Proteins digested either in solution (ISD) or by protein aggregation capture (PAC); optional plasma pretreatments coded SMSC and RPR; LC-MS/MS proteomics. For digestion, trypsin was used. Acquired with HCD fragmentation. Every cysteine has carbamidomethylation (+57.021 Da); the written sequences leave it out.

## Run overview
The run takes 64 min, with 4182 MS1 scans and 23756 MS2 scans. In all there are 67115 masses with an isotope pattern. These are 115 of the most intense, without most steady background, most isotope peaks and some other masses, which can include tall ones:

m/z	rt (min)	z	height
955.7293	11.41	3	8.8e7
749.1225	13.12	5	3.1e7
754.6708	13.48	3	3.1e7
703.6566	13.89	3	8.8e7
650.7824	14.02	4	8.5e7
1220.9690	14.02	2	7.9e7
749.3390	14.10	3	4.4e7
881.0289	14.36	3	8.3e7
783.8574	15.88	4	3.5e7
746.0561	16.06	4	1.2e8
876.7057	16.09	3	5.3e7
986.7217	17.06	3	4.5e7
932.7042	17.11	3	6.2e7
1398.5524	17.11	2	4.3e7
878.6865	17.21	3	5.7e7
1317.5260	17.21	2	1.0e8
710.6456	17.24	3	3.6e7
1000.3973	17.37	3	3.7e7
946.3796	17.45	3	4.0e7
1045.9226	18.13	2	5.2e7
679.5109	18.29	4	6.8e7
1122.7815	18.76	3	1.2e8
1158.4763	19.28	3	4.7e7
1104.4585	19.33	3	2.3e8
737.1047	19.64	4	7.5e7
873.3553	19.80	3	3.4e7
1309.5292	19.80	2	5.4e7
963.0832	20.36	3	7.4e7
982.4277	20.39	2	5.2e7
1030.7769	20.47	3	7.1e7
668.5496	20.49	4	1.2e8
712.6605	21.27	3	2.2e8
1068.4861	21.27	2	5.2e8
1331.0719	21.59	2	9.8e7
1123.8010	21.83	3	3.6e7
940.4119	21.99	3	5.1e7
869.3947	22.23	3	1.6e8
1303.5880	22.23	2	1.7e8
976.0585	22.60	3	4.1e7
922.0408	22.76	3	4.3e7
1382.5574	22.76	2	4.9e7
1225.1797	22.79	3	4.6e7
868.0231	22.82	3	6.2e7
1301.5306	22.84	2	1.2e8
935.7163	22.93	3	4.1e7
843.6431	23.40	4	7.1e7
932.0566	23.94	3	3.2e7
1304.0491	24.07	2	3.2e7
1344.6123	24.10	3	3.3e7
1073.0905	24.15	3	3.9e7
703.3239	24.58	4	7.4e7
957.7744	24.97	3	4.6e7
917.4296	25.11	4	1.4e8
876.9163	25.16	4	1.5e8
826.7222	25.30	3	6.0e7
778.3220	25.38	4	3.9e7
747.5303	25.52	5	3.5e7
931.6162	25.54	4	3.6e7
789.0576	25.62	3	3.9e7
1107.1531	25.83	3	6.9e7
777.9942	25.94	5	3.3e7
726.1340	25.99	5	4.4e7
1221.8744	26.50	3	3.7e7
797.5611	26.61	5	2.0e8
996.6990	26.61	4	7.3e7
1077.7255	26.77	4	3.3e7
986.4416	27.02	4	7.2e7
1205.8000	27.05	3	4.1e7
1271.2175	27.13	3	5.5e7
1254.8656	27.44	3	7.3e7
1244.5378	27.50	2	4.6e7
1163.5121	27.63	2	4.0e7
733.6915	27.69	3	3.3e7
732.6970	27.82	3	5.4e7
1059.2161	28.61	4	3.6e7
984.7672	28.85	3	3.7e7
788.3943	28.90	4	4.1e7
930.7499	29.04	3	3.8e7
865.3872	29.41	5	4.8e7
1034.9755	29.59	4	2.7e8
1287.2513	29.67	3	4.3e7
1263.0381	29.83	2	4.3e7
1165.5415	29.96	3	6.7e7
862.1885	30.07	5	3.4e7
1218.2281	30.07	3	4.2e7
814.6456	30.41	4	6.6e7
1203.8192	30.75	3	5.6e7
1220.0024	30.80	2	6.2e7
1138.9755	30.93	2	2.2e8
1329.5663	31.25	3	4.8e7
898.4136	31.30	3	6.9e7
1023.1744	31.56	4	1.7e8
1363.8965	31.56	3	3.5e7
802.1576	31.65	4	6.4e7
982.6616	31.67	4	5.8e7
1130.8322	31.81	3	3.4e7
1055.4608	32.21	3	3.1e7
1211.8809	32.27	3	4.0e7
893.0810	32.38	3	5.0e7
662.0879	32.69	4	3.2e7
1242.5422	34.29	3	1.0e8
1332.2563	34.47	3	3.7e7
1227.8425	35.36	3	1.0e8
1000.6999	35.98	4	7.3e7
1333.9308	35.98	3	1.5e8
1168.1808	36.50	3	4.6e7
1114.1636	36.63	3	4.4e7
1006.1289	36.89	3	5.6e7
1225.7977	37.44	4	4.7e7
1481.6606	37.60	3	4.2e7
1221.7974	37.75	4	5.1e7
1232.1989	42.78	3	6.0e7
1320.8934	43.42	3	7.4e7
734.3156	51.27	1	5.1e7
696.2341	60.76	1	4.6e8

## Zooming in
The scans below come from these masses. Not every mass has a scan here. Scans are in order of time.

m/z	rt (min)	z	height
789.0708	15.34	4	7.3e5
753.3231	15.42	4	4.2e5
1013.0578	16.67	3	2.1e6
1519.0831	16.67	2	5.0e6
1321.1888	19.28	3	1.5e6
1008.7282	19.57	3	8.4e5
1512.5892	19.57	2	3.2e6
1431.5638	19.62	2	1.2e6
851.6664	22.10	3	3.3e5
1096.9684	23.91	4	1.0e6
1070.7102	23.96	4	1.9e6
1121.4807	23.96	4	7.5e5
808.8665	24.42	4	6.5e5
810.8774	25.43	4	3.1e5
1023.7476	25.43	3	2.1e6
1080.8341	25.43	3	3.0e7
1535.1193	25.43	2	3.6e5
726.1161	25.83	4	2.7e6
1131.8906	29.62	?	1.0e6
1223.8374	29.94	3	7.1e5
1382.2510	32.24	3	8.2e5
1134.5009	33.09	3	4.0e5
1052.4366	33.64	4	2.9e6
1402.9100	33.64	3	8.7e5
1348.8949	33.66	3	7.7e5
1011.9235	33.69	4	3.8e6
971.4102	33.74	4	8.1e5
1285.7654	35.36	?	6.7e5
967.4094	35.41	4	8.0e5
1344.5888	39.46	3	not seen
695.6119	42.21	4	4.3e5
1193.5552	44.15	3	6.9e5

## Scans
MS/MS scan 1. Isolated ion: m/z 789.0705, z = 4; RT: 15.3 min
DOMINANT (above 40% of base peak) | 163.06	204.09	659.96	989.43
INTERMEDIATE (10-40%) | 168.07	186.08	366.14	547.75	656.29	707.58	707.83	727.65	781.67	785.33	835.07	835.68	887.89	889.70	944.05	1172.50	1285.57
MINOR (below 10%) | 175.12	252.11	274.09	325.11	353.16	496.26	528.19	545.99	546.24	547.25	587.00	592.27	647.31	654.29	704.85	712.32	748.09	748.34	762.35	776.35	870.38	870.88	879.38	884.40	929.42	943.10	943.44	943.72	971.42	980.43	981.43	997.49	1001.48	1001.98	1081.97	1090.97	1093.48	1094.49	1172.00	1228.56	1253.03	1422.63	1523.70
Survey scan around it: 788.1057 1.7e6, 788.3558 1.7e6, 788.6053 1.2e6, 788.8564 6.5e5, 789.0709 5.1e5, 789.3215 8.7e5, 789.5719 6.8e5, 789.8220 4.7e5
Call: N[Glycan:HexNAc2Hex6]HTHGACLVECPSHR (confidence 90%)
Fragment assignments: 204.09 [oxonium HexNAc], 989.43 [Y1^2+], 659.96 [Y1^3+], 168.07 [oxonium HexNAc-2H2O], 781.67 [Y3^3+], 887.89 [Y0^2+], 727.65 [Y2^3+], 186.08 [oxonium HexNAc-H2O], 366.14 [oxonium HexHexNAc], 835.68 [Y4^3+], 889.70 [Y5^3+], 1285.57 [y11], 785.33 [y6], 1172.50 [Y3^2+ iso1], 656.29 [y5], 1090.97 [Y2^2+], 175.12 [y1], 252.11 [b2], 496.26 [y4], 1422.63 [y12], 1172.00 [Y3^2+], 884.40 [y7], 545.99 [Y2^4+], 997.49 [y8], 353.16 [b3], 592.27 [Y0^3+], 1253.03 [Y4^2+], 528.19 [oxonium Hex2HexNAc], 762.35 [y13^2+], 546.24 [Y2^4+ iso1], 1228.56 [y10]

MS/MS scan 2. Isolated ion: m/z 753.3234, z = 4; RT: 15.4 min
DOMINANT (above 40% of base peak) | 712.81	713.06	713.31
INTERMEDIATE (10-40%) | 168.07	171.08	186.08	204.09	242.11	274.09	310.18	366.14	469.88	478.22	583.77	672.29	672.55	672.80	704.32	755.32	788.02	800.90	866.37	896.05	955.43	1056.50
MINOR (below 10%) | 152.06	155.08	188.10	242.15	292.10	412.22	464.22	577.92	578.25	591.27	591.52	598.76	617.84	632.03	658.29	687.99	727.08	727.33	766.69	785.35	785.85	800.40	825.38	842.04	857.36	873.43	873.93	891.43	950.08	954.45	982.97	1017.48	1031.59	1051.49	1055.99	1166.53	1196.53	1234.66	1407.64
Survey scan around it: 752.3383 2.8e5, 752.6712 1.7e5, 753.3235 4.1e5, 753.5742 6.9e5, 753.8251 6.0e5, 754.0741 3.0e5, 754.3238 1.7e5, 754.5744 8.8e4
Call: no confident match

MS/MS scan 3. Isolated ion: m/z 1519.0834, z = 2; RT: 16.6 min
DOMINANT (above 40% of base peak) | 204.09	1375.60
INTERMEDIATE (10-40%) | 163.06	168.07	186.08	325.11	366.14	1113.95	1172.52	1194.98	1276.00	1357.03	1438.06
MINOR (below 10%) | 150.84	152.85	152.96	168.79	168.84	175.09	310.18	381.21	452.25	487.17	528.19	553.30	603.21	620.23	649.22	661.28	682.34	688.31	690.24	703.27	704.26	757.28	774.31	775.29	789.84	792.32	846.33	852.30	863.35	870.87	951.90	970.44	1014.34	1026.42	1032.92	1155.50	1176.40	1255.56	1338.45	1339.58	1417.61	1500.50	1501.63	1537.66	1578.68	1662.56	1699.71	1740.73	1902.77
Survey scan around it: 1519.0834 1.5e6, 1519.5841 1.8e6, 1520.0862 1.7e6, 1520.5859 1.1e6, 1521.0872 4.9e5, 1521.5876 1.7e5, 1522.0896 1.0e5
Call: AMSSN[Glycan:HexNAc2Hex9]ETAAYK (confidence 90%)
Fragment assignments: 1375.60 [Y1], 204.09 [oxonium HexNAc], 168.07 [oxonium HexNAc-2H2O], 366.14 [oxonium HexHexNAc], 186.08 [oxonium HexNAc-H2O], 1172.52 [Y0], 1578.68 [Y2], 1032.92 [Y5^2+], 789.84 [Y2^2+], 870.87 [Y3^2+], 528.19 [oxonium Hex2HexNAc], 951.90 [Y4^2+], 1740.73 [Y3], 452.25 [y4], 553.30 [y5], 688.31 [Y1^2+], 310.18 [y2], 175.09 [a2], 381.21 [y3], 1902.77 [Y4], 775.29 [b8-17], 846.33 [b9-17], 774.31 [b8-18], 863.35 [b9], 1026.42 [b10], 620.23 [b6], 603.21 [b6-17], 792.32 [b8], 682.34 [y6], 970.44 [y9], 703.27 [b7-18], 704.26 [b7-17]

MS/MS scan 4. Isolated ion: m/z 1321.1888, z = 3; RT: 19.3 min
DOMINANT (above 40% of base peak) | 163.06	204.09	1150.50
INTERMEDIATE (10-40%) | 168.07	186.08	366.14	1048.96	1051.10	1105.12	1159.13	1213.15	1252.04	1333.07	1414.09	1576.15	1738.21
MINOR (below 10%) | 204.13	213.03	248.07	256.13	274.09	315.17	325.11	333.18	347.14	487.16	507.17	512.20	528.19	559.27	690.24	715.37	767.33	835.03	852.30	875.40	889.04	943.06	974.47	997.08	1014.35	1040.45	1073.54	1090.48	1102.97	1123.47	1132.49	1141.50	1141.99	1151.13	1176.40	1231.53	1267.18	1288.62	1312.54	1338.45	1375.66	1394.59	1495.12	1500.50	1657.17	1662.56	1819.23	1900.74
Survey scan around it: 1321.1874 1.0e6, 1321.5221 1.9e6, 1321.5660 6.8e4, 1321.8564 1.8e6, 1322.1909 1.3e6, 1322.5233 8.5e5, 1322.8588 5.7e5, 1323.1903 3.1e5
Call: SCVCTNSSQVVCRPEEGK, glycosylated (about 1865 Da of glycan, composition uncertain) (confidence 90%)
Fragment assignments: 1150.50 [Y1^2+], 204.09 [oxonium HexNAc], 168.07 [oxonium HexNAc-2H2O], 366.14 [oxonium HexHexNAc], 1252.04 [Y2^2+], 186.08 [oxonium HexNAc-H2O], 1333.07 [Y3^2+], 1414.09 [Y4^2+], 1048.96 [Y0^2+], 248.07 [b2], 974.47 [y8], 1495.12 [Y5^2+], 875.40 [y7], 528.19 [oxonium Hex2HexNAc], 997.08 [Y5^3+], 1375.66 [y12], 559.27 [y5], 943.06 [Y4^3+], 347.14 [b3], 835.03 [Y2^3+], 1073.54 [y9], 715.37 [y6], 889.04 [Y3^3+], 1288.62 [y11], 315.17 [y3-18], 204.13 [y2], 333.18 [y3], 507.17 [b4], 767.33 [Y1^3+]

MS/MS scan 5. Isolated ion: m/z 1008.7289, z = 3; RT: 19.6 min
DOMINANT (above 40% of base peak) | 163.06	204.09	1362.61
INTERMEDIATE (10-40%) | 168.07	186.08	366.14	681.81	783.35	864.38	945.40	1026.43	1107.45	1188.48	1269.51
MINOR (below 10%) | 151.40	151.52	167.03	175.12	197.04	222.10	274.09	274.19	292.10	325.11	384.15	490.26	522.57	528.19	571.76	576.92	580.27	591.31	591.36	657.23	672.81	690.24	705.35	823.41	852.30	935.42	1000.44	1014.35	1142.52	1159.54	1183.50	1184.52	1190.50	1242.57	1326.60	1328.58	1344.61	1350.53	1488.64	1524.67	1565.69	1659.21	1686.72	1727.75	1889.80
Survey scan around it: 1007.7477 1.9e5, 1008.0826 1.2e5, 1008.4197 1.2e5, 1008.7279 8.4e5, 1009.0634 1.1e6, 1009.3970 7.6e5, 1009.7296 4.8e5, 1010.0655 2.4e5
Call: YGYANTSEVR carrying about 1865 Da of N-glycan of unsettled composition (confidence 90%)
Fragment assignments: 204.09 [oxonium HexNAc], 1362.61 [Y1], 168.07 [oxonium HexNAc-2H2O], 366.14 [oxonium HexHexNAc], 681.81 [Y1^2+], 186.08 [oxonium HexNAc-H2O], 945.40 [Y4^2+], 1026.43 [Y5^2+], 783.35 [Y2^2+], 864.38 [Y3^2+], 1159.54 [Y0], 528.19 [oxonium Hex2HexNAc], 1565.69 [Y2], 1727.75 [Y3], 274.19 [y2], 522.57 [Y2^3+], 175.12 [y1], 1889.80 [Y4], 580.27 [Y0^2+], 591.31 [y5], 384.15 [b3], 490.26 [y4], 705.35 [y6]

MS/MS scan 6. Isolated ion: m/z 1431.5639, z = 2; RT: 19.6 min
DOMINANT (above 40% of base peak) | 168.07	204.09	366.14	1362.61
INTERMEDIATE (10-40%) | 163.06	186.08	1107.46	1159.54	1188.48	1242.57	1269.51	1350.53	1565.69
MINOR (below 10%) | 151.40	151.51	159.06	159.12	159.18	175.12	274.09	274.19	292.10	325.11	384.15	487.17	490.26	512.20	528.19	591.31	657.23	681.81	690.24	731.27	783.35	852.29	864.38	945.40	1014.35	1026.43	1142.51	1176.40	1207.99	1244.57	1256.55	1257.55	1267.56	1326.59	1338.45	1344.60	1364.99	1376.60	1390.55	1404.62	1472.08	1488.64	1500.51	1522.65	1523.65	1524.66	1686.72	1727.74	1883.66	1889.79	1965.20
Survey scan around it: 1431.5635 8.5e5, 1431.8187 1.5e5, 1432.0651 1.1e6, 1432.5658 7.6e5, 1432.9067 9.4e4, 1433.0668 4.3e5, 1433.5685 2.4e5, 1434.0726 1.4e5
Call: YGYANTSEVR, glycosylated (about 1703 Da of glycan, composition uncertain) (confidence 90%)
Fragment assignments: 204.09 [oxonium HexNAc], 1362.61 [Y1], 366.14 [oxonium HexHexNAc], 168.07 [oxonium HexNAc-2H2O], 186.08 [oxonium HexNAc-H2O], 1565.69 [Y2], 1159.54 [Y0], 528.19 [oxonium Hex2HexNAc], 783.35 [Y2^2+], 1727.74 [Y3], 864.38 [Y3^2+], 175.12 [y1], 274.19 [y2], 681.81 [Y1^2+], 1026.43 [Y5^2+], 1889.79 [Y4], 945.40 [Y4^2+], 490.26 [y4], 591.31 [y5], 384.15 [b3]

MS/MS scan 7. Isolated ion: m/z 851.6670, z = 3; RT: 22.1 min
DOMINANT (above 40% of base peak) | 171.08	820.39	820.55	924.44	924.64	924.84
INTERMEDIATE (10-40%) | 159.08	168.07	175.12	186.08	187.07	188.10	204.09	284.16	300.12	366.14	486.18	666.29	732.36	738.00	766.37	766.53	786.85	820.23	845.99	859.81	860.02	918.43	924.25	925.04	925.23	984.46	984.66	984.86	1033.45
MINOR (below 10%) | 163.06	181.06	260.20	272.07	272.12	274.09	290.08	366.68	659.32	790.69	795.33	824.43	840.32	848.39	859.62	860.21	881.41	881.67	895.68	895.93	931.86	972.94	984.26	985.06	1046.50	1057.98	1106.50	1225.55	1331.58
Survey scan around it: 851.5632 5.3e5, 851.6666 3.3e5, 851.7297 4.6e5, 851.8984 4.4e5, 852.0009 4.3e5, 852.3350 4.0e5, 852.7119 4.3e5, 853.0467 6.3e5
Call: ECGTNECLDNNGGCSHVCNDLK (confidence 60%)
Fragment assignments: 845.99 [precursor-17^3+], 260.20 [y2], 795.33 [y14^2+], 272.07 [b2-18], 290.08 [b2]

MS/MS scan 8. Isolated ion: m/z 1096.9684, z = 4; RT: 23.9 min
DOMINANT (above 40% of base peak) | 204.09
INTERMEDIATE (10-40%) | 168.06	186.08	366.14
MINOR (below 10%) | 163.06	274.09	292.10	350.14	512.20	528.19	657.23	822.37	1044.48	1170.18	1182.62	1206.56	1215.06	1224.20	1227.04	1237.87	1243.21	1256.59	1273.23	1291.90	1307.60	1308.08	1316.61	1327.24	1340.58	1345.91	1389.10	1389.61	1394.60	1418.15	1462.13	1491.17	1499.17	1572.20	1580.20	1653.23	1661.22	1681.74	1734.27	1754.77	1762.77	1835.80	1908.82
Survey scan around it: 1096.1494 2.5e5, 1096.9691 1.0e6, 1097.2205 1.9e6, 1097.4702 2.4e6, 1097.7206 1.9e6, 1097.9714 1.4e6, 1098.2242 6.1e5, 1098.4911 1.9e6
Call: no peptide assigned

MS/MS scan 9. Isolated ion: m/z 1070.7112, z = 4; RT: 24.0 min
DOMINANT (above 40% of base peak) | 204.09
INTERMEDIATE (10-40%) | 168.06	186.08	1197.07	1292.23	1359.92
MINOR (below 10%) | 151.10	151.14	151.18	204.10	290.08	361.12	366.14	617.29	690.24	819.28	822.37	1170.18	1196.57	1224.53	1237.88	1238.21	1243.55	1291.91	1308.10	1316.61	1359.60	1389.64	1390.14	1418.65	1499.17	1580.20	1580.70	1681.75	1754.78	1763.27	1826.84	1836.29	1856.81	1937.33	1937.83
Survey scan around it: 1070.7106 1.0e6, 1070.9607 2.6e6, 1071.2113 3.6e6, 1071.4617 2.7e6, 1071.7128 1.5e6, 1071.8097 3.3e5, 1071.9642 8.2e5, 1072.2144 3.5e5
Call: unidentified

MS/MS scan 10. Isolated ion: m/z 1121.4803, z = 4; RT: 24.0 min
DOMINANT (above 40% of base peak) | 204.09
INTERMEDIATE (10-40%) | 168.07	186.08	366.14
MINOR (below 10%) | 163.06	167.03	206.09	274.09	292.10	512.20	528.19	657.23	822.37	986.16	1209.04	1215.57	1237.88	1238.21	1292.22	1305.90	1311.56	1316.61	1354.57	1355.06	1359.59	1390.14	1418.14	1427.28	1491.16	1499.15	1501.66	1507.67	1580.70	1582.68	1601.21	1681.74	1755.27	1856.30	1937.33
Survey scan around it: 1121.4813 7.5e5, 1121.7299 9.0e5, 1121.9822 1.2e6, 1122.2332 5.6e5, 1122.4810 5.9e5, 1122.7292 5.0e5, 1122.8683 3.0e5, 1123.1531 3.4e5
Call: not identified

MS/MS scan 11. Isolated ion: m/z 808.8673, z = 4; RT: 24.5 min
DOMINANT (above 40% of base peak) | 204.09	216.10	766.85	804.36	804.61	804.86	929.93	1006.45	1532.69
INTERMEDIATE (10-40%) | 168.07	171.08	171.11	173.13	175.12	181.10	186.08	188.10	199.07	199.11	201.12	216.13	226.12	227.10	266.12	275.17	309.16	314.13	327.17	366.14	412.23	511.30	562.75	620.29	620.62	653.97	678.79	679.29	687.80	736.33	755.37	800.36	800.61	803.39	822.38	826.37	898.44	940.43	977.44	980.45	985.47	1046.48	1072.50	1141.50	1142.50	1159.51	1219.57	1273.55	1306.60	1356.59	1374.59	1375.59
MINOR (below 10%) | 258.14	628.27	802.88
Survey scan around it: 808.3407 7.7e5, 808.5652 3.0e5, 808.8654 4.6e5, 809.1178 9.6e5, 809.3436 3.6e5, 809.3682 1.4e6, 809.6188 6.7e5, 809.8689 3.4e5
Call: TNSDSALHQSTMTPTQPESFSSGSQDVHQK (confidence 99%)
Fragment assignments: 804.86 [precursor-17^4+ iso1], 804.61 [precursor-17^4+], 929.93 [y17^2+], 216.10 [b2], 766.85 [y14^2+], 804.36 [precursor-18^4+], 1532.69 [y14], 1006.45 [y28^3+], 412.23 [y3], 199.11 [int(TP)], 620.62 [y17^3+ iso1], 1072.50 [y10], 266.12 [int(HQ)], 687.80 [b13^2+], 327.17 [int(PTQ)], 620.29 [y17^3+], 227.10 [int(PE)], 980.45 [y18^2+], 679.29 [b13-17^2+], 985.47 [y9], 309.16 [int(PTQ-18)], 314.13 [int(PES)], 171.11 [int(TP-28)], 1375.59 [b13 iso1], 1374.59 [b13], 188.10 [a2], 1219.57 [y11], 511.30 [y4], 653.97 [y18^3+], 1142.50 [b11], 898.44 [y8], 1306.60 [y12], 199.07 [b2-17], 1356.59 [b13-18], 181.10 [int(TP-18)], 822.38 [y15-17^2+], 562.75 [b11-18^2+], 275.17 [y2], 977.44 [y27^3+], 678.79 [b13-18^2+], 1273.55 [b12], 1159.51 [b22-17^2+], 736.33 [b14^2+], 226.12 [int(QP)], 826.37 [b8], 258.14 [y2-17], 628.27 [b12-18^2+]

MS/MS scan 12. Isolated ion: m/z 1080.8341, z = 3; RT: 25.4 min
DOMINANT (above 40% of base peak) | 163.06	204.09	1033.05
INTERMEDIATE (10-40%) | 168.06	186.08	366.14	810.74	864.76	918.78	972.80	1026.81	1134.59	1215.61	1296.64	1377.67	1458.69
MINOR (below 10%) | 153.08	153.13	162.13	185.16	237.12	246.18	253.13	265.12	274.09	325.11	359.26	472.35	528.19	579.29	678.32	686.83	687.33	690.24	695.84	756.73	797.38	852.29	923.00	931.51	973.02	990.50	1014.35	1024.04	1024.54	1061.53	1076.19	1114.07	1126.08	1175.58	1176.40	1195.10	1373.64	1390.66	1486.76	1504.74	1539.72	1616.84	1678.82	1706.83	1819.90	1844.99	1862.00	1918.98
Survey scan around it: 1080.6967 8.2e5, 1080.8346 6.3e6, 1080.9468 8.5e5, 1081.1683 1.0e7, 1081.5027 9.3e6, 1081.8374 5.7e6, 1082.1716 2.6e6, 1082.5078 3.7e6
Call: YTGTRPSNLAN[Glycan:HexNAc2Hex6]NTILVK (confidence 90%)
Fragment assignments: 1033.05 [Y1^2+], 204.09 [oxonium HexNAc], 1377.67 [Y5^2+], 1215.61 [Y3^2+], 168.06 [oxonium HexNAc-2H2O], 1134.59 [Y2^2+], 366.14 [oxonium HexHexNAc], 1296.64 [Y4^2+], 918.78 [Y5^3+], 186.08 [oxonium HexNAc-H2O], 810.74 [Y3^3+], 864.76 [Y4^3+], 931.51 [Y0^2+], 756.73 [Y2^3+], 528.19 [oxonium Hex2HexNAc], 246.18 [y2], 359.26 [y3], 1061.53 [b10], 579.29 [b5], 687.33 [b13-18^2+ iso1], 1862.00 [Y0], 990.50 [b9], 1390.66 [b13], 686.83 [b13-18^2+], 472.35 [y4], 237.12 [a2], 1616.84 [b15], 1373.64 [b13-17], 1175.58 [b11], 265.12 [b2], 695.84 [b13^2+]

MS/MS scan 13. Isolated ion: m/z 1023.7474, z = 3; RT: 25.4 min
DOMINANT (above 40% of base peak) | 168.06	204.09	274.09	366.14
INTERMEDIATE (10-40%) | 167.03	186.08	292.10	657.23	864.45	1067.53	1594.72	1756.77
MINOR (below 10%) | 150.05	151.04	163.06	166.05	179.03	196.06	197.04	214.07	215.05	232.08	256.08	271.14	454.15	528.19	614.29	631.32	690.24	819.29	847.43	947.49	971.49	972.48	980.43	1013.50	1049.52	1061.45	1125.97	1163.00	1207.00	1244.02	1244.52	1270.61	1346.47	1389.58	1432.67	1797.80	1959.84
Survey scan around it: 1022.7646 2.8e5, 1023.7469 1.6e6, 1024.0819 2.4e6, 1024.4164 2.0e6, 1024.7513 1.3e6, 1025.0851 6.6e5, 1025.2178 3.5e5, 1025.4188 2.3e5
Call: GVNFN[Glycan:HexNAc4Hex5NeuAc2]VSK (confidence 90%)
Fragment assignments: 204.09 [oxonium HexNAc], 366.14 [oxonium HexHexNAc], 274.09 [oxonium NeuAc-H2O], 168.06 [oxonium HexNAc-2H2O], 657.23 [oxonium HexHexNAcNeuAc], 1067.53 [Y1], 292.10 [oxonium NeuAc], 186.08 [oxonium HexNAc-H2O], 1756.77 [Y5], 1594.72 [Y4], 864.45 [Y0], 1432.67 [Y3], 1270.61 [Y2], 528.19 [oxonium Hex2HexNAc], 631.32 [b6], 614.29 [b6-17], 271.14 [b3]

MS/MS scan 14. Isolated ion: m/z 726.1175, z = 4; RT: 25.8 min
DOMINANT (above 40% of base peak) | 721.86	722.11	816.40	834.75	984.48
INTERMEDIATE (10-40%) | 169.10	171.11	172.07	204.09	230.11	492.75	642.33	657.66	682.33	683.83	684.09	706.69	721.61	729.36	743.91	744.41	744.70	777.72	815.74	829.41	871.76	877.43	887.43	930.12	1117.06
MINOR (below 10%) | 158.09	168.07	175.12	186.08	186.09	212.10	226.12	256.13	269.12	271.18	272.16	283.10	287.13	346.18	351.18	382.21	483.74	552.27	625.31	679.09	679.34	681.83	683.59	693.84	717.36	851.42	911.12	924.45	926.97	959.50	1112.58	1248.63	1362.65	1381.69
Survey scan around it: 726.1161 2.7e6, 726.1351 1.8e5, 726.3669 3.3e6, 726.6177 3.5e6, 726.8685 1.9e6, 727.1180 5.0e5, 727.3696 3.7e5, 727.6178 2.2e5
Call: IGTQGNVNFGGRPQLPGSHPASSPAQGNR (confidence 99%)
Fragment assignments: 984.48 [y10], 721.86 [precursor-17^4+], 834.75 [y25^3+], 816.40 [y8], 722.11 [precursor-17^4+ iso1], 721.61 [precursor-18^4+], 492.75 [y10^2+], 642.33 [y6], 744.70 [y22^3+], 171.11 [b2], 887.43 [y9], 930.12 [y28^3+], 877.43 [y26^3+], 815.74 [y24^3+], 230.11 [int(TQ)], 706.69 [y21^3+], 169.10 [int(PA)], 729.36 [y7], 871.76 [b27^3+], 777.72 [y23^3+], 682.33 [y14^2+ iso1], 172.07 [int(GN)], 657.66 [y20^3+], 226.12 [int(PQ)], 272.16 [b3], 625.31 [y6-17], 681.83 [y14^2+], 1362.65 [y14], 158.09 [y1-17], 269.12 [int(GTQ-18)], 186.09 [int(QG)], 212.10 [int(TQ-18)], 175.12 [y1], 683.59 [y27^4+], 483.74 [y10-18^2+], 911.12 [y27^3+], 346.18 [y3], 552.27 [y11-18^2+], 287.13 [int(GTQ)], 382.21 [b4-18], 256.13 [int(PAS)]

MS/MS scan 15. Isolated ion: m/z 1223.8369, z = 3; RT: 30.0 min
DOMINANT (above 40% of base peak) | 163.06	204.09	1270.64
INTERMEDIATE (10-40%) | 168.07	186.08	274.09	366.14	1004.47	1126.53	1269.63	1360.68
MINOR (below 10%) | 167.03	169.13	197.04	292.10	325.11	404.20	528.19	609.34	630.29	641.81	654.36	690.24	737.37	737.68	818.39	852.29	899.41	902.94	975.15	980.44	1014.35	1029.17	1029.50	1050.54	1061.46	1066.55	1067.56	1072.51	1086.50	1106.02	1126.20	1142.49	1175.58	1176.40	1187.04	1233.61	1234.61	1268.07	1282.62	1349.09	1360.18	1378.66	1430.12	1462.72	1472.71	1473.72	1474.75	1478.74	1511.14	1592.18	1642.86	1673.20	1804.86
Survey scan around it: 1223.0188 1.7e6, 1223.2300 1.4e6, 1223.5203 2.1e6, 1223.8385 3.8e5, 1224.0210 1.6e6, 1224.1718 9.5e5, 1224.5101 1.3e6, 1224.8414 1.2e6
Call: ANFTTGYHLGIPEPCK plus an N-glycan near 1865 Da; its composition is open (confidence 90%)
Fragment assignments: 204.09 [oxonium HexNAc], 1270.64 [y11], 1004.47 [Y1^2+], 366.14 [oxonium HexHexNAc], 168.07 [oxonium HexNAc-2H2O], 186.08 [oxonium HexNAc-H2O], 1106.02 [Y2^2+], 404.20 [y3], 528.19 [oxonium Hex2HexNAc], 1187.04 [Y3^2+], 630.29 [y5], 1268.07 [Y4^2+], 1349.09 [Y5^2+], 902.94 [Y0^2+], 1472.71 [y13], 1175.58 [b11], 737.68 [Y2^3+], 1804.86 [Y0], 1050.54 [y9]

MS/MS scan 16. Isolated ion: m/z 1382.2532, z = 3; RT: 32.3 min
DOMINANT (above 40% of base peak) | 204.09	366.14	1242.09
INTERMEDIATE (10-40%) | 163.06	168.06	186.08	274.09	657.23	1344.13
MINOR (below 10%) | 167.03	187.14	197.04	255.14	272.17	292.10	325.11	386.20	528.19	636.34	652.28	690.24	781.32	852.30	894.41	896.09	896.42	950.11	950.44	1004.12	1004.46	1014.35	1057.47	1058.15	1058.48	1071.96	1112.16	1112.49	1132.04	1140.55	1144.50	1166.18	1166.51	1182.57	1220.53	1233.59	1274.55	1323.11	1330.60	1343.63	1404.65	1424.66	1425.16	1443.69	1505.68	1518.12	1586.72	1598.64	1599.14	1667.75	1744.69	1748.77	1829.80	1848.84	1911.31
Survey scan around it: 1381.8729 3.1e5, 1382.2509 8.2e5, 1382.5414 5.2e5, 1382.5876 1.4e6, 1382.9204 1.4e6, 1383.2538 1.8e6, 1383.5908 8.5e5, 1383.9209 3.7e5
Call: TINGIHSNISVSYLEGCYPR with an N-glycan of about 1865 Da, composition not settled (confidence 90%)
Fragment assignments: 204.09 [oxonium HexNAc], 366.14 [oxonium HexHexNAc], 1242.09 [Y1^2+], 168.06 [oxonium HexNAc-2H2O], 186.08 [oxonium HexNAc-H2O], 1344.13 [Y2^2+ iso1], 1425.16 [Y3^2+ iso1], 1144.50 [y9], 528.19 [oxonium Hex2HexNAc], 1343.63 [Y2^2+], 1330.60 [y11], 950.44 [Y3^3+ iso1], 652.28 [y5], 1004.46 [Y4^3+ iso1], 896.42 [Y2^3+ iso1], 1140.55 [Y0^2+], 272.17 [y2], 1424.66 [Y3^2+], 1505.68 [Y4^2+], 950.11 [Y3^3+], 894.41 [y7], 781.32 [y6], 1586.72 [Y5^2+], 896.09 [Y2^3+], 386.20 [b4], 187.14 [a2], 1057.47 [y8], 1004.12 [Y4^3+], 636.34 [b6], 1058.15 [Y5^3+], 1443.69 [y12], 255.14 [y2-17]

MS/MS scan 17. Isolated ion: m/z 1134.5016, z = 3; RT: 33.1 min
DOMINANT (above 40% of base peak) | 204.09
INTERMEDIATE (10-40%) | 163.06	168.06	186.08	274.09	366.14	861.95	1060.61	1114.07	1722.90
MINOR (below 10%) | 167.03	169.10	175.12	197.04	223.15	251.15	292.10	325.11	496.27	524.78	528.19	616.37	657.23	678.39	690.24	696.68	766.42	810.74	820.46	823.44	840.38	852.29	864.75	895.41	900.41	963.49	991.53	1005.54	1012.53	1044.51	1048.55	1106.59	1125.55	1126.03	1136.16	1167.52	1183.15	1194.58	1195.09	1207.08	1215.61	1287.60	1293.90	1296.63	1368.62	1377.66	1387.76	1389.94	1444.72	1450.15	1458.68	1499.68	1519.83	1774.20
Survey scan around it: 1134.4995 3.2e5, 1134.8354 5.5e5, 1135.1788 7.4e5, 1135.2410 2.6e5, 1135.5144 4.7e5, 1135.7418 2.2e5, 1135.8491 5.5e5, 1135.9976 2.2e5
Call: SINVTGQGFSLIQR with an N-glycan of about 1882 Da, composition not settled (confidence 90%)
Fragment assignments: 204.09 [oxonium HexNAc], 366.14 [oxonium HexHexNAc], 168.06 [oxonium HexNAc-2H2O], 186.08 [oxonium HexNAc-H2O], 274.09 [oxonium NeuAc-H2O], 1722.90 [Y1], 861.95 [Y1^2+], 528.19 [oxonium Hex2HexNAc], 1106.59 [y10], 292.10 [oxonium NeuAc], 175.12 [y1], 1044.51 [Y3^2+], 1519.83 [Y0], 657.23 [oxonium HexHexNAcNeuAc], 963.49 [Y2^2+], 820.46 [y7], 1005.54 [y9], 1125.55 [Y4^2+], 696.68 [Y3^3+], 616.37 [y5]

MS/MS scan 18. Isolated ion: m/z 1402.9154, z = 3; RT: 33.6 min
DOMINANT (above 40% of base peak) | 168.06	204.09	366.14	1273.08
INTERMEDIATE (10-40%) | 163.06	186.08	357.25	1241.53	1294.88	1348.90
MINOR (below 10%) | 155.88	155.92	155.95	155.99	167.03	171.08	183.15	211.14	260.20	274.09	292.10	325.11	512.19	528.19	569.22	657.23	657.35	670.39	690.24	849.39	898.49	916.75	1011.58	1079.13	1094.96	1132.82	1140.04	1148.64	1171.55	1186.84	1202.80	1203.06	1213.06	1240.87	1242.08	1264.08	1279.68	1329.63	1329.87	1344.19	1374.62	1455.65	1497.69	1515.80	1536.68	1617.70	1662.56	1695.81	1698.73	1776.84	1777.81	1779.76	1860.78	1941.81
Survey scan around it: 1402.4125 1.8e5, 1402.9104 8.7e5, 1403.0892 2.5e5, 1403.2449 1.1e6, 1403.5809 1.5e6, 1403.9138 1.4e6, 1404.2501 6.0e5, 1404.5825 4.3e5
Call: YGNM[Oxidation]TEDHVMHLLQNADPLK, glycosylated (about 1865 Da of glycan, composition uncertain) (confidence 90%)
Fragment assignments: 204.09 [oxonium HexNAc], 366.14 [oxonium HexHexNAc], 168.06 [oxonium HexNAc-2H2O], 1273.08 [Y1^2+], 186.08 [oxonium HexNAc-H2O], 357.25 [y3], 1374.62 [Y2^2+], 1455.65 [Y3^2+], 528.19 [oxonium Hex2HexNAc], 1171.55 [Y0^2+], 1536.68 [Y4^2+], 183.15 [int(PL-28)], 1617.70 [Y5^2+], 1515.80 [y13], 1279.68 [y11], 1148.64 [y10], 898.49 [y8], 657.35 [y6], 1011.58 [y9], 260.20 [y2], 211.14 [int(PL)], 916.75 [Y2^3+]

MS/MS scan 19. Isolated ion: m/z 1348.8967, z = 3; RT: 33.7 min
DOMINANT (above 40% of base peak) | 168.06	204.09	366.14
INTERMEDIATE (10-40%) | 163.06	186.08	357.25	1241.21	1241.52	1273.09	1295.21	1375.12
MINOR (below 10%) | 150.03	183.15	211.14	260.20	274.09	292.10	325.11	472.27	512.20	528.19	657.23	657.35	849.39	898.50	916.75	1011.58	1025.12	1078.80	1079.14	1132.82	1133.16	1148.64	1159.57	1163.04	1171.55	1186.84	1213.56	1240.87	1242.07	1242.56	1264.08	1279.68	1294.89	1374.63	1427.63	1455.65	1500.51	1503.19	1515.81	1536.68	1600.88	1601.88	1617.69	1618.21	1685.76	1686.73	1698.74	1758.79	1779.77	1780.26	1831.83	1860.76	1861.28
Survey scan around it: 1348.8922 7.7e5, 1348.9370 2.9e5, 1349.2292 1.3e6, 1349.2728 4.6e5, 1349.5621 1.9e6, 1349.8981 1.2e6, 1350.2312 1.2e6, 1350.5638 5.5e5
Call: YGNM[Oxidation]TEDHVMHLLQNADPLK plus an N-glycan near 1703 Da; its composition is open (confidence 90%)
Fragment assignments: 204.09 [oxonium HexNAc], 366.14 [oxonium HexHexNAc], 168.06 [oxonium HexNAc-2H2O], 1273.09 [Y1^2+], 186.08 [oxonium HexNAc-H2O], 357.25 [y3], 1375.12 [Y2^2+ iso1], 1374.63 [Y2^2+], 1455.65 [Y3^2+], 1079.14 [Y5^3+ iso1], 1618.21 [Y5^2+ iso1], 183.15 [int(PL-28)], 528.19 [oxonium Hex2HexNAc], 1171.55 [Y0^2+], 1536.68 [Y4^2+], 1515.81 [y13], 1148.64 [y10], 1279.68 [y11], 260.20 [y2], 657.35 [y6], 211.14 [int(PL)], 898.50 [y8], 1617.69 [Y5^2+], 1011.58 [y9], 472.27 [y4], 1078.80 [Y5^3+], 916.75 [Y2^3+]

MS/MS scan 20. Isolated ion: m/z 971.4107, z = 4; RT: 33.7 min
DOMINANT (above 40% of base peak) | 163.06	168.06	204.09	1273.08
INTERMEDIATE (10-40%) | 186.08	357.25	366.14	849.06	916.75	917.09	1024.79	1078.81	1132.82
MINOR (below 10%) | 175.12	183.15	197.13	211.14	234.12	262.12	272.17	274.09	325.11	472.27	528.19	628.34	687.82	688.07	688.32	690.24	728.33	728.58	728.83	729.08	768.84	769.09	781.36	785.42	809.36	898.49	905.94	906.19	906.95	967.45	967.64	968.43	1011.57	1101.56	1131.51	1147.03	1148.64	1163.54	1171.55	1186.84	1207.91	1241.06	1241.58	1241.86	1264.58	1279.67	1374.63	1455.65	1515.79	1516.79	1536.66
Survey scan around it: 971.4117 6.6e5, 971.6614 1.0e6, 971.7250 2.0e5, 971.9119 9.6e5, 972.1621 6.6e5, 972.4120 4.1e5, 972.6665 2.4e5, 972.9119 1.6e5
Call: YGNM[Oxidation]TEDHVMHLLQNADPLK with an N-glycan of about 1541 Da, composition not settled (confidence 90%)
Fragment assignments: 204.09 [oxonium HexNAc], 1273.08 [Y1^2+], 168.06 [oxonium HexNAc-2H2O], 366.14 [oxonium HexHexNAc], 186.08 [oxonium HexNAc-H2O], 849.06 [Y1^3+], 357.25 [y3], 917.09 [Y2^3+ iso1], 1078.81 [Y5^3+], 1024.79 [Y4^3+], 916.75 [Y2^3+], 688.07 [Y2^4+ iso1], 1171.55 [Y0^2+], 688.32 [Y2^4+ iso2], 528.19 [oxonium Hex2HexNAc], 728.83 [Y3^4+ iso2], 728.33 [Y3^4+], 687.82 [Y2^4+], 1374.63 [Y2^2+], 729.08 [Y3^4+ iso3], 769.09 [Y4^4+ iso1], 183.15 [int(PL-28)], 728.58 [Y3^4+ iso1], 1148.64 [y10], 211.14 [int(PL)], 781.36 [Y0^3+], 1011.57 [y9], 1279.67 [y11], 1516.79 [y13 iso1], 898.49 [y8], 768.84 [Y4^4+], 1536.66 [Y4^2+], 472.27 [y4], 1515.79 [y13]

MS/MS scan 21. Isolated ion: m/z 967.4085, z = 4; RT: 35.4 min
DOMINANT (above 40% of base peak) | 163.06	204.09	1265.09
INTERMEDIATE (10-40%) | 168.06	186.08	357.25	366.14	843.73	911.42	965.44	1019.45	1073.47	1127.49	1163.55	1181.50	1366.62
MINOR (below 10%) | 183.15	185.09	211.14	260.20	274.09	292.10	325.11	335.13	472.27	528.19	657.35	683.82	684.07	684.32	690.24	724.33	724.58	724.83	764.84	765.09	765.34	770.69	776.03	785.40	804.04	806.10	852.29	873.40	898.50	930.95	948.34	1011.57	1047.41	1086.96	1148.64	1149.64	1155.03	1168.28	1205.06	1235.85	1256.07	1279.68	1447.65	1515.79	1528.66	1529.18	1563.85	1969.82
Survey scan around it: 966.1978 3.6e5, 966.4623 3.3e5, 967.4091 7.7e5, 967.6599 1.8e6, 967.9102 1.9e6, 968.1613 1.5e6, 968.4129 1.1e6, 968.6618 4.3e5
Call: YGNMTEDHVMHLLQNADPLK with an N-glycan of about 1541 Da, composition not settled (confidence 90%)
Fragment assignments: 204.09 [oxonium HexNAc], 1265.09 [Y1^2+], 168.06 [oxonium HexNAc-2H2O], 843.73 [Y1^3+], 366.14 [oxonium HexHexNAc], 357.25 [y3], 965.44 [Y3^3+], 186.08 [oxonium HexNAc-H2O], 911.42 [Y2^3+], 1073.47 [Y5^3+], 1019.45 [Y4^3+], 1163.55 [Y0^2+], 1366.62 [Y2^2+], 1447.65 [Y3^2+], 684.32 [Y2^4+ iso2], 724.58 [Y3^4+ iso1], 684.07 [Y2^4+ iso1], 724.83 [Y3^4+ iso2], 683.82 [Y2^4+], 183.15 [int(PL-28)], 528.19 [oxonium Hex2HexNAc], 724.33 [Y3^4+], 1279.68 [y11], 211.14 [int(PL)], 898.50 [y8], 765.34 [Y4^4+ iso2], 765.09 [Y4^4+ iso1], 776.03 [Y0^3+], 472.27 [y4], 260.20 [y2], 1515.79 [y13], 1047.41 [b9], 1528.66 [Y4^2+], 1969.82 [b17], 1011.57 [y9], 785.40 [y7], 764.84 [Y4^4+], 657.35 [y6], 930.95 [y16^2+], 335.13 [b3], 1149.64 [y10 iso1], 1148.64 [y10], 948.34 [b8]

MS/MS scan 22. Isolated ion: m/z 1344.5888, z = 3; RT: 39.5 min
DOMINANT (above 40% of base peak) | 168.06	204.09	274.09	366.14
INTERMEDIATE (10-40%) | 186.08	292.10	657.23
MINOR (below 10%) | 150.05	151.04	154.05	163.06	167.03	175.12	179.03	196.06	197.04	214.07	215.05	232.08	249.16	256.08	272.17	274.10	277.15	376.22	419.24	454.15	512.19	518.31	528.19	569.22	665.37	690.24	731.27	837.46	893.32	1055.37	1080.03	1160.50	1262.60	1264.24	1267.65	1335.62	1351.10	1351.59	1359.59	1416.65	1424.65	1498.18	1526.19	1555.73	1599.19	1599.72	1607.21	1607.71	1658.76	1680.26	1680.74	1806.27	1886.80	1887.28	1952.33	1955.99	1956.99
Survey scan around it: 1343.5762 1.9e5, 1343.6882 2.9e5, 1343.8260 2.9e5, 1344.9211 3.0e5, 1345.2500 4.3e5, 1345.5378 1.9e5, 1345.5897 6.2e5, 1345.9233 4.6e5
Call: IYVLDGTQNDTAFVFPR plus an N-glycan near 2076 Da; its composition is open (confidence 90%)
Fragment assignments: 204.09 [oxonium HexNAc], 366.14 [oxonium HexHexNAc], 274.09 [oxonium NeuAc-H2O], 168.06 [oxonium HexNAc-2H2O], 186.08 [oxonium HexNAc-H2O], 292.10 [oxonium NeuAc], 657.23 [oxonium HexHexNAcNeuAc], 419.24 [y3], 528.19 [oxonium Hex2HexNAc], 272.17 [y2], 1080.03 [Y1^2+], 837.46 [y7], 1956.99 [Y0 iso1], 277.15 [b2], 665.37 [y5], 1424.65 [Y5^2+], 1955.99 [Y0], 175.12 [y1], 249.16 [a2], 518.31 [y4], 376.22 [b3], 1262.60 [Y3^2+], 1335.62 [y12-17]

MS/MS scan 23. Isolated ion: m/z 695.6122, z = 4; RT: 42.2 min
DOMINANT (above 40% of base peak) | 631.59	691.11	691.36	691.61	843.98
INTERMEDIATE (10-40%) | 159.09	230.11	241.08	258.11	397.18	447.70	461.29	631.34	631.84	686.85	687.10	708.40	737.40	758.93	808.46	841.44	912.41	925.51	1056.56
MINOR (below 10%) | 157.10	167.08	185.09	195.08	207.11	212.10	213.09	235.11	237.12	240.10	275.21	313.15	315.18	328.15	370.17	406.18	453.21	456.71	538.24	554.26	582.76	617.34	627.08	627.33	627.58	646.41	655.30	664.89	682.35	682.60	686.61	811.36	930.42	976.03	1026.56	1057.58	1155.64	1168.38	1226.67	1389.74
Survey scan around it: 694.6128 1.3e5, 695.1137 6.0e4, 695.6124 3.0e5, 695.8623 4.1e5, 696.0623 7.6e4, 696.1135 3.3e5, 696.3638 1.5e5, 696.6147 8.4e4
Call: QEPSQGTTTYAVTSILRVAAEDWKK (confidence 99%)
Fragment assignments: 691.36 [precursor-17^4+], 691.61 [precursor-17^4+ iso1], 691.11 [precursor-18^4+], 631.59 [y23^4+ iso1], 843.98 [y15^2+], 758.93 [y13^2+], 808.46 [y14^2+], 841.44 [y23^3+], 925.51 [y16^2+], 631.84 [y23^4+ iso2], 258.11 [b2], 631.34 [y23^4+], 708.40 [y12^2+], 230.11 [a2], 461.29 [y3], 159.09 [imm(W)], 241.08 [b2-17], 912.41 [b9-18], 737.40 [y20^3+], 976.03 [y17^2+], 1026.56 [y18^2+], 157.10 [int(PS-28)], 275.21 [y2], 313.15 [int(PSQ)], 185.09 [int(PS)], 167.08 [int(PS-18)], 930.42 [b9], 811.36 [b8-18], 235.11 [int(YA)], 370.17 [int(PSQG)], 207.11 [int(YA-28)], 664.89 [y11^2+], 240.10 [b2-18], 315.18 [int(WK)], 617.34 [y16^3+]

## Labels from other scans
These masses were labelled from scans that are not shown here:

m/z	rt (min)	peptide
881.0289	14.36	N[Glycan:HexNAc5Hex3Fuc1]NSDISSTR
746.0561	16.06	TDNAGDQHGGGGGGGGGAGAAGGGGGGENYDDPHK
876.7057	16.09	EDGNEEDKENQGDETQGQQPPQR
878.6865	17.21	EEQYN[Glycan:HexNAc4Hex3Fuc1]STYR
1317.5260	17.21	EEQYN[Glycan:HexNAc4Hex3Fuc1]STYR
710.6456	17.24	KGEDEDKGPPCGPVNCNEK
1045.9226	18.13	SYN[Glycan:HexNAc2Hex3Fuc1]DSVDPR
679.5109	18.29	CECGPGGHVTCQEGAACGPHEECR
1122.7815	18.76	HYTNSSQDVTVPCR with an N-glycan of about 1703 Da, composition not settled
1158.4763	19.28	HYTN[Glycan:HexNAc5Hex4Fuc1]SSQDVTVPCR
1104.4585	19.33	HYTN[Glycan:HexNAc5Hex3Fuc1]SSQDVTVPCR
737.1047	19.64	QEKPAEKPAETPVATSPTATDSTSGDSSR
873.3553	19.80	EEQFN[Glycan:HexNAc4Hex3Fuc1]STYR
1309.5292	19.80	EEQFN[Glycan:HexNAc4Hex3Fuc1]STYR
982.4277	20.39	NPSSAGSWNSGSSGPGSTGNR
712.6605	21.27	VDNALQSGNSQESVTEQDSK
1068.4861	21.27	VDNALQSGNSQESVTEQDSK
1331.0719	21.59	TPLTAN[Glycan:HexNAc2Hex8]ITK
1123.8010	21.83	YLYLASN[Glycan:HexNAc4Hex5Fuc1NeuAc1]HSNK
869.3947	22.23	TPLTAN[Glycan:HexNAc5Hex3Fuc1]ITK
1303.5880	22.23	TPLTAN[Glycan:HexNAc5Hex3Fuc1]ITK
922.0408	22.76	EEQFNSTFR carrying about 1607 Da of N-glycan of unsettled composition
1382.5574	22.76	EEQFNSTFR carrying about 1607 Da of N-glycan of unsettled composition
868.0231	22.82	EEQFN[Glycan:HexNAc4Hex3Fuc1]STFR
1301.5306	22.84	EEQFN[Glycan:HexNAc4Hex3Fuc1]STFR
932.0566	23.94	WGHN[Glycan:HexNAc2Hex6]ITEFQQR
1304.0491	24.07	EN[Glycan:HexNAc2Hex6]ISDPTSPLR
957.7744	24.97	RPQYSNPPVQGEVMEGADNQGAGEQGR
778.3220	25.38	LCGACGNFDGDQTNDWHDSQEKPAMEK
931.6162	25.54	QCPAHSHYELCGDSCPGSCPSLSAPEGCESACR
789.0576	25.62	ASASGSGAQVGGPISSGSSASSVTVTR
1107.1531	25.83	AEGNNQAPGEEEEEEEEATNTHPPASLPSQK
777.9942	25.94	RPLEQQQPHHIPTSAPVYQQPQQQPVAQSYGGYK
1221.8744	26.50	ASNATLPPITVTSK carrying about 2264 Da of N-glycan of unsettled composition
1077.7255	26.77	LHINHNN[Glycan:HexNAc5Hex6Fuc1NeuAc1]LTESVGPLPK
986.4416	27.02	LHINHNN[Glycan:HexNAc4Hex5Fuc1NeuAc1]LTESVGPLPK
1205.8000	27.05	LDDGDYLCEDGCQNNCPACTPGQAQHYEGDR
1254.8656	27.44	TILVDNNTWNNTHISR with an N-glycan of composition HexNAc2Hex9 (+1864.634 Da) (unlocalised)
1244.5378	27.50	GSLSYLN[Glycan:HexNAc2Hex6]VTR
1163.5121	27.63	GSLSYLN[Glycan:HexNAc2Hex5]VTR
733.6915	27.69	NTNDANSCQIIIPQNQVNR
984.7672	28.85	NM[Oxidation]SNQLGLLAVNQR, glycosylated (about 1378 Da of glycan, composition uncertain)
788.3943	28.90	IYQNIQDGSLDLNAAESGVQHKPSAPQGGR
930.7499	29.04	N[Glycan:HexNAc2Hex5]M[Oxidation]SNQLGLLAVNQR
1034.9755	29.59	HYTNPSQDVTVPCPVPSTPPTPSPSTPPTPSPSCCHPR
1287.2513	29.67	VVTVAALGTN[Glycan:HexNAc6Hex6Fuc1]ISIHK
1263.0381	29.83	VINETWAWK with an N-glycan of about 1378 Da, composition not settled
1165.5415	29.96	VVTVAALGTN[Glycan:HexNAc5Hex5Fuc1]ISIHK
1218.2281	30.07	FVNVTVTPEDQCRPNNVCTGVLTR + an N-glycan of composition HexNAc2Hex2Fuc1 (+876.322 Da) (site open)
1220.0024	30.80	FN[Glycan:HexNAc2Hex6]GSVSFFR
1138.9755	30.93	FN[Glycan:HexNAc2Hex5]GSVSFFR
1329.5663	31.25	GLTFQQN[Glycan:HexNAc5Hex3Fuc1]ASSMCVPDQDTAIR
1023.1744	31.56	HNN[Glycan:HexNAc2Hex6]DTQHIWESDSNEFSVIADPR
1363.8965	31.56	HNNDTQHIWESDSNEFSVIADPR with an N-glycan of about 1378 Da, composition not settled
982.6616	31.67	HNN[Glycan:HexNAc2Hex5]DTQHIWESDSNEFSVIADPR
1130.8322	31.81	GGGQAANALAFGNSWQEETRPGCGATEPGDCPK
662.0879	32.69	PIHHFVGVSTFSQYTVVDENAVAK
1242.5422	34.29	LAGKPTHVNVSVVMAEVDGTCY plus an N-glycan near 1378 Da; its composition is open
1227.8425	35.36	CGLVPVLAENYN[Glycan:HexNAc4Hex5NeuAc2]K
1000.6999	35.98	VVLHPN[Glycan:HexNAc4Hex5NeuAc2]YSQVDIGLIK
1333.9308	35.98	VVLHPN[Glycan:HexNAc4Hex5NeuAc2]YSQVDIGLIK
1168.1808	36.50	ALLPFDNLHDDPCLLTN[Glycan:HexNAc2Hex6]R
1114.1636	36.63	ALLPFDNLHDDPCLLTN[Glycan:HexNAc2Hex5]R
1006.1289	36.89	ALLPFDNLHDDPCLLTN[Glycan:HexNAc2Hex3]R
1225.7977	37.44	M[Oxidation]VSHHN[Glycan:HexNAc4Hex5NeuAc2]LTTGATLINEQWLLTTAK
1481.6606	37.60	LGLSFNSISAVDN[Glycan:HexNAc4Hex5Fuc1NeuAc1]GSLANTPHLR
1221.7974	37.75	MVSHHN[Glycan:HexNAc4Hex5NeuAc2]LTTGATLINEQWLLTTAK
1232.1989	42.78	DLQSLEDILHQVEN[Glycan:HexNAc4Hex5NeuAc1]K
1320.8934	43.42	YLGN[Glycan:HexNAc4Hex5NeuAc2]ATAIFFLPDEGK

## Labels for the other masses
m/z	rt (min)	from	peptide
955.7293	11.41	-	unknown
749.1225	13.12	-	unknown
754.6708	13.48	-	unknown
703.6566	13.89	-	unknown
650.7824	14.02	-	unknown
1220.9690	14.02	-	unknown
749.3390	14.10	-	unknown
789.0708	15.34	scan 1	N[Glycan:HexNAc2Hex6]HTHGACLVECPSHR
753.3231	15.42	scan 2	unknown
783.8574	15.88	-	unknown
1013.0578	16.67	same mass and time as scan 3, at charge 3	AMSSN[Glycan:HexNAc2Hex9]ETAAYK
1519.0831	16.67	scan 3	AMSSN[Glycan:HexNAc2Hex9]ETAAYK
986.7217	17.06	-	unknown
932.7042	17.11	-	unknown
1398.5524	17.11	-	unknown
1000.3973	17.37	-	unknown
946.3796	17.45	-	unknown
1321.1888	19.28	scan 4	SCVCTNSSQVVCRPEEGK carrying about 1865 Da of N-glycan of unsettled composition
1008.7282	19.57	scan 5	YGYANTSEVR carrying about 1865 Da of N-glycan of unsettled composition
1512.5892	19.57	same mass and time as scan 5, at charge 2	YGYANTSEVR with an N-glycan of about 1865 Da, composition not settled
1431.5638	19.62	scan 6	YGYANTSEVR carrying about 1703 Da of N-glycan of unsettled composition
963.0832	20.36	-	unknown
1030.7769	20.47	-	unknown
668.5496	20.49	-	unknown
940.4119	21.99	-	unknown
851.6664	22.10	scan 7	ECGTNECLDNNGGCSHVCNDLK (uncertain)
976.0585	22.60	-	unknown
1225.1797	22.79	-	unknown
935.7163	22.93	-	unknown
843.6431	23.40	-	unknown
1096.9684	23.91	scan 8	unknown
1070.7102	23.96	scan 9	unknown
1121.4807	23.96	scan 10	unknown
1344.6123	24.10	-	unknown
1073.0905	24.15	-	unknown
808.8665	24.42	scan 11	TNSDSALHQSTMTPTQPESFSSGSQDVHQK
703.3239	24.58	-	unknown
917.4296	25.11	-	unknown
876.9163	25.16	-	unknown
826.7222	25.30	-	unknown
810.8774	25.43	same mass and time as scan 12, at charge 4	YTGTRPSNLAN[Glycan:HexNAc2Hex6]NTILVK
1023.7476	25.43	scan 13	GVNFN[Glycan:HexNAc4Hex5NeuAc2]VSK
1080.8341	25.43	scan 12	YTGTRPSNLAN[Glycan:HexNAc2Hex6]NTILVK
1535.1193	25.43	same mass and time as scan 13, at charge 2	GVNFN[Glycan:HexNAc4Hex5NeuAc2]VSK
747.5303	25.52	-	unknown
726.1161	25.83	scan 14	IGTQGNVNFGGRPQLPGSHPASSPAQGNR
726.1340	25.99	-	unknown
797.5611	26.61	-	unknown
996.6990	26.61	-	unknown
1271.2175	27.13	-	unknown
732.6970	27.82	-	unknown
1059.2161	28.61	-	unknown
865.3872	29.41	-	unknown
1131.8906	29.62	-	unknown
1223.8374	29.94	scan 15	ANFTTGYHLGIPEPCK plus an N-glycan near 1865 Da; its composition is open
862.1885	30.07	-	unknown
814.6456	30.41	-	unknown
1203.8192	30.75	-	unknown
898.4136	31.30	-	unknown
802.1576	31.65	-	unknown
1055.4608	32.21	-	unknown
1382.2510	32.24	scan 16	TINGIHSNISVSYLEGCYPR, glycosylated (about 1865 Da of glycan, composition uncertain)
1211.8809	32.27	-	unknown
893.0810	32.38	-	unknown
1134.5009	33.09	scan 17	SINVTGQGFSLIQR carrying about 1882 Da of N-glycan of unsettled composition
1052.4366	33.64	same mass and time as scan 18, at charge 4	YGNM[Oxidation]TEDHVMHLLQNADPLK plus an N-glycan near 1865 Da; its composition is open
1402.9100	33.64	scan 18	YGNM[Oxidation]TEDHVMHLLQNADPLK, glycosylated (about 1865 Da of glycan, composition uncertain)
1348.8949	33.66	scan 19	YGNM[Oxidation]TEDHVMHLLQNADPLK with an N-glycan of about 1703 Da, composition not settled
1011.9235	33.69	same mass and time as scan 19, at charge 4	YGNM[Oxidation]TEDHVMHLLQNADPLK carrying about 1703 Da of N-glycan of unsettled composition
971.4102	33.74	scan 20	YGNM[Oxidation]TEDHVMHLLQNADPLK with an N-glycan of about 1541 Da, composition not settled
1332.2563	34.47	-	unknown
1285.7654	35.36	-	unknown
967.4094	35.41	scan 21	YGNMTEDHVMHLLQNADPLK carrying about 1541 Da of N-glycan of unsettled composition
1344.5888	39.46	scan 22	IYVLDGTQNDTAFVFPR carrying about 2076 Da of N-glycan of unsettled composition
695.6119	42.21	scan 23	QEPSQGTTTYAVTSILRVAAEDWKK
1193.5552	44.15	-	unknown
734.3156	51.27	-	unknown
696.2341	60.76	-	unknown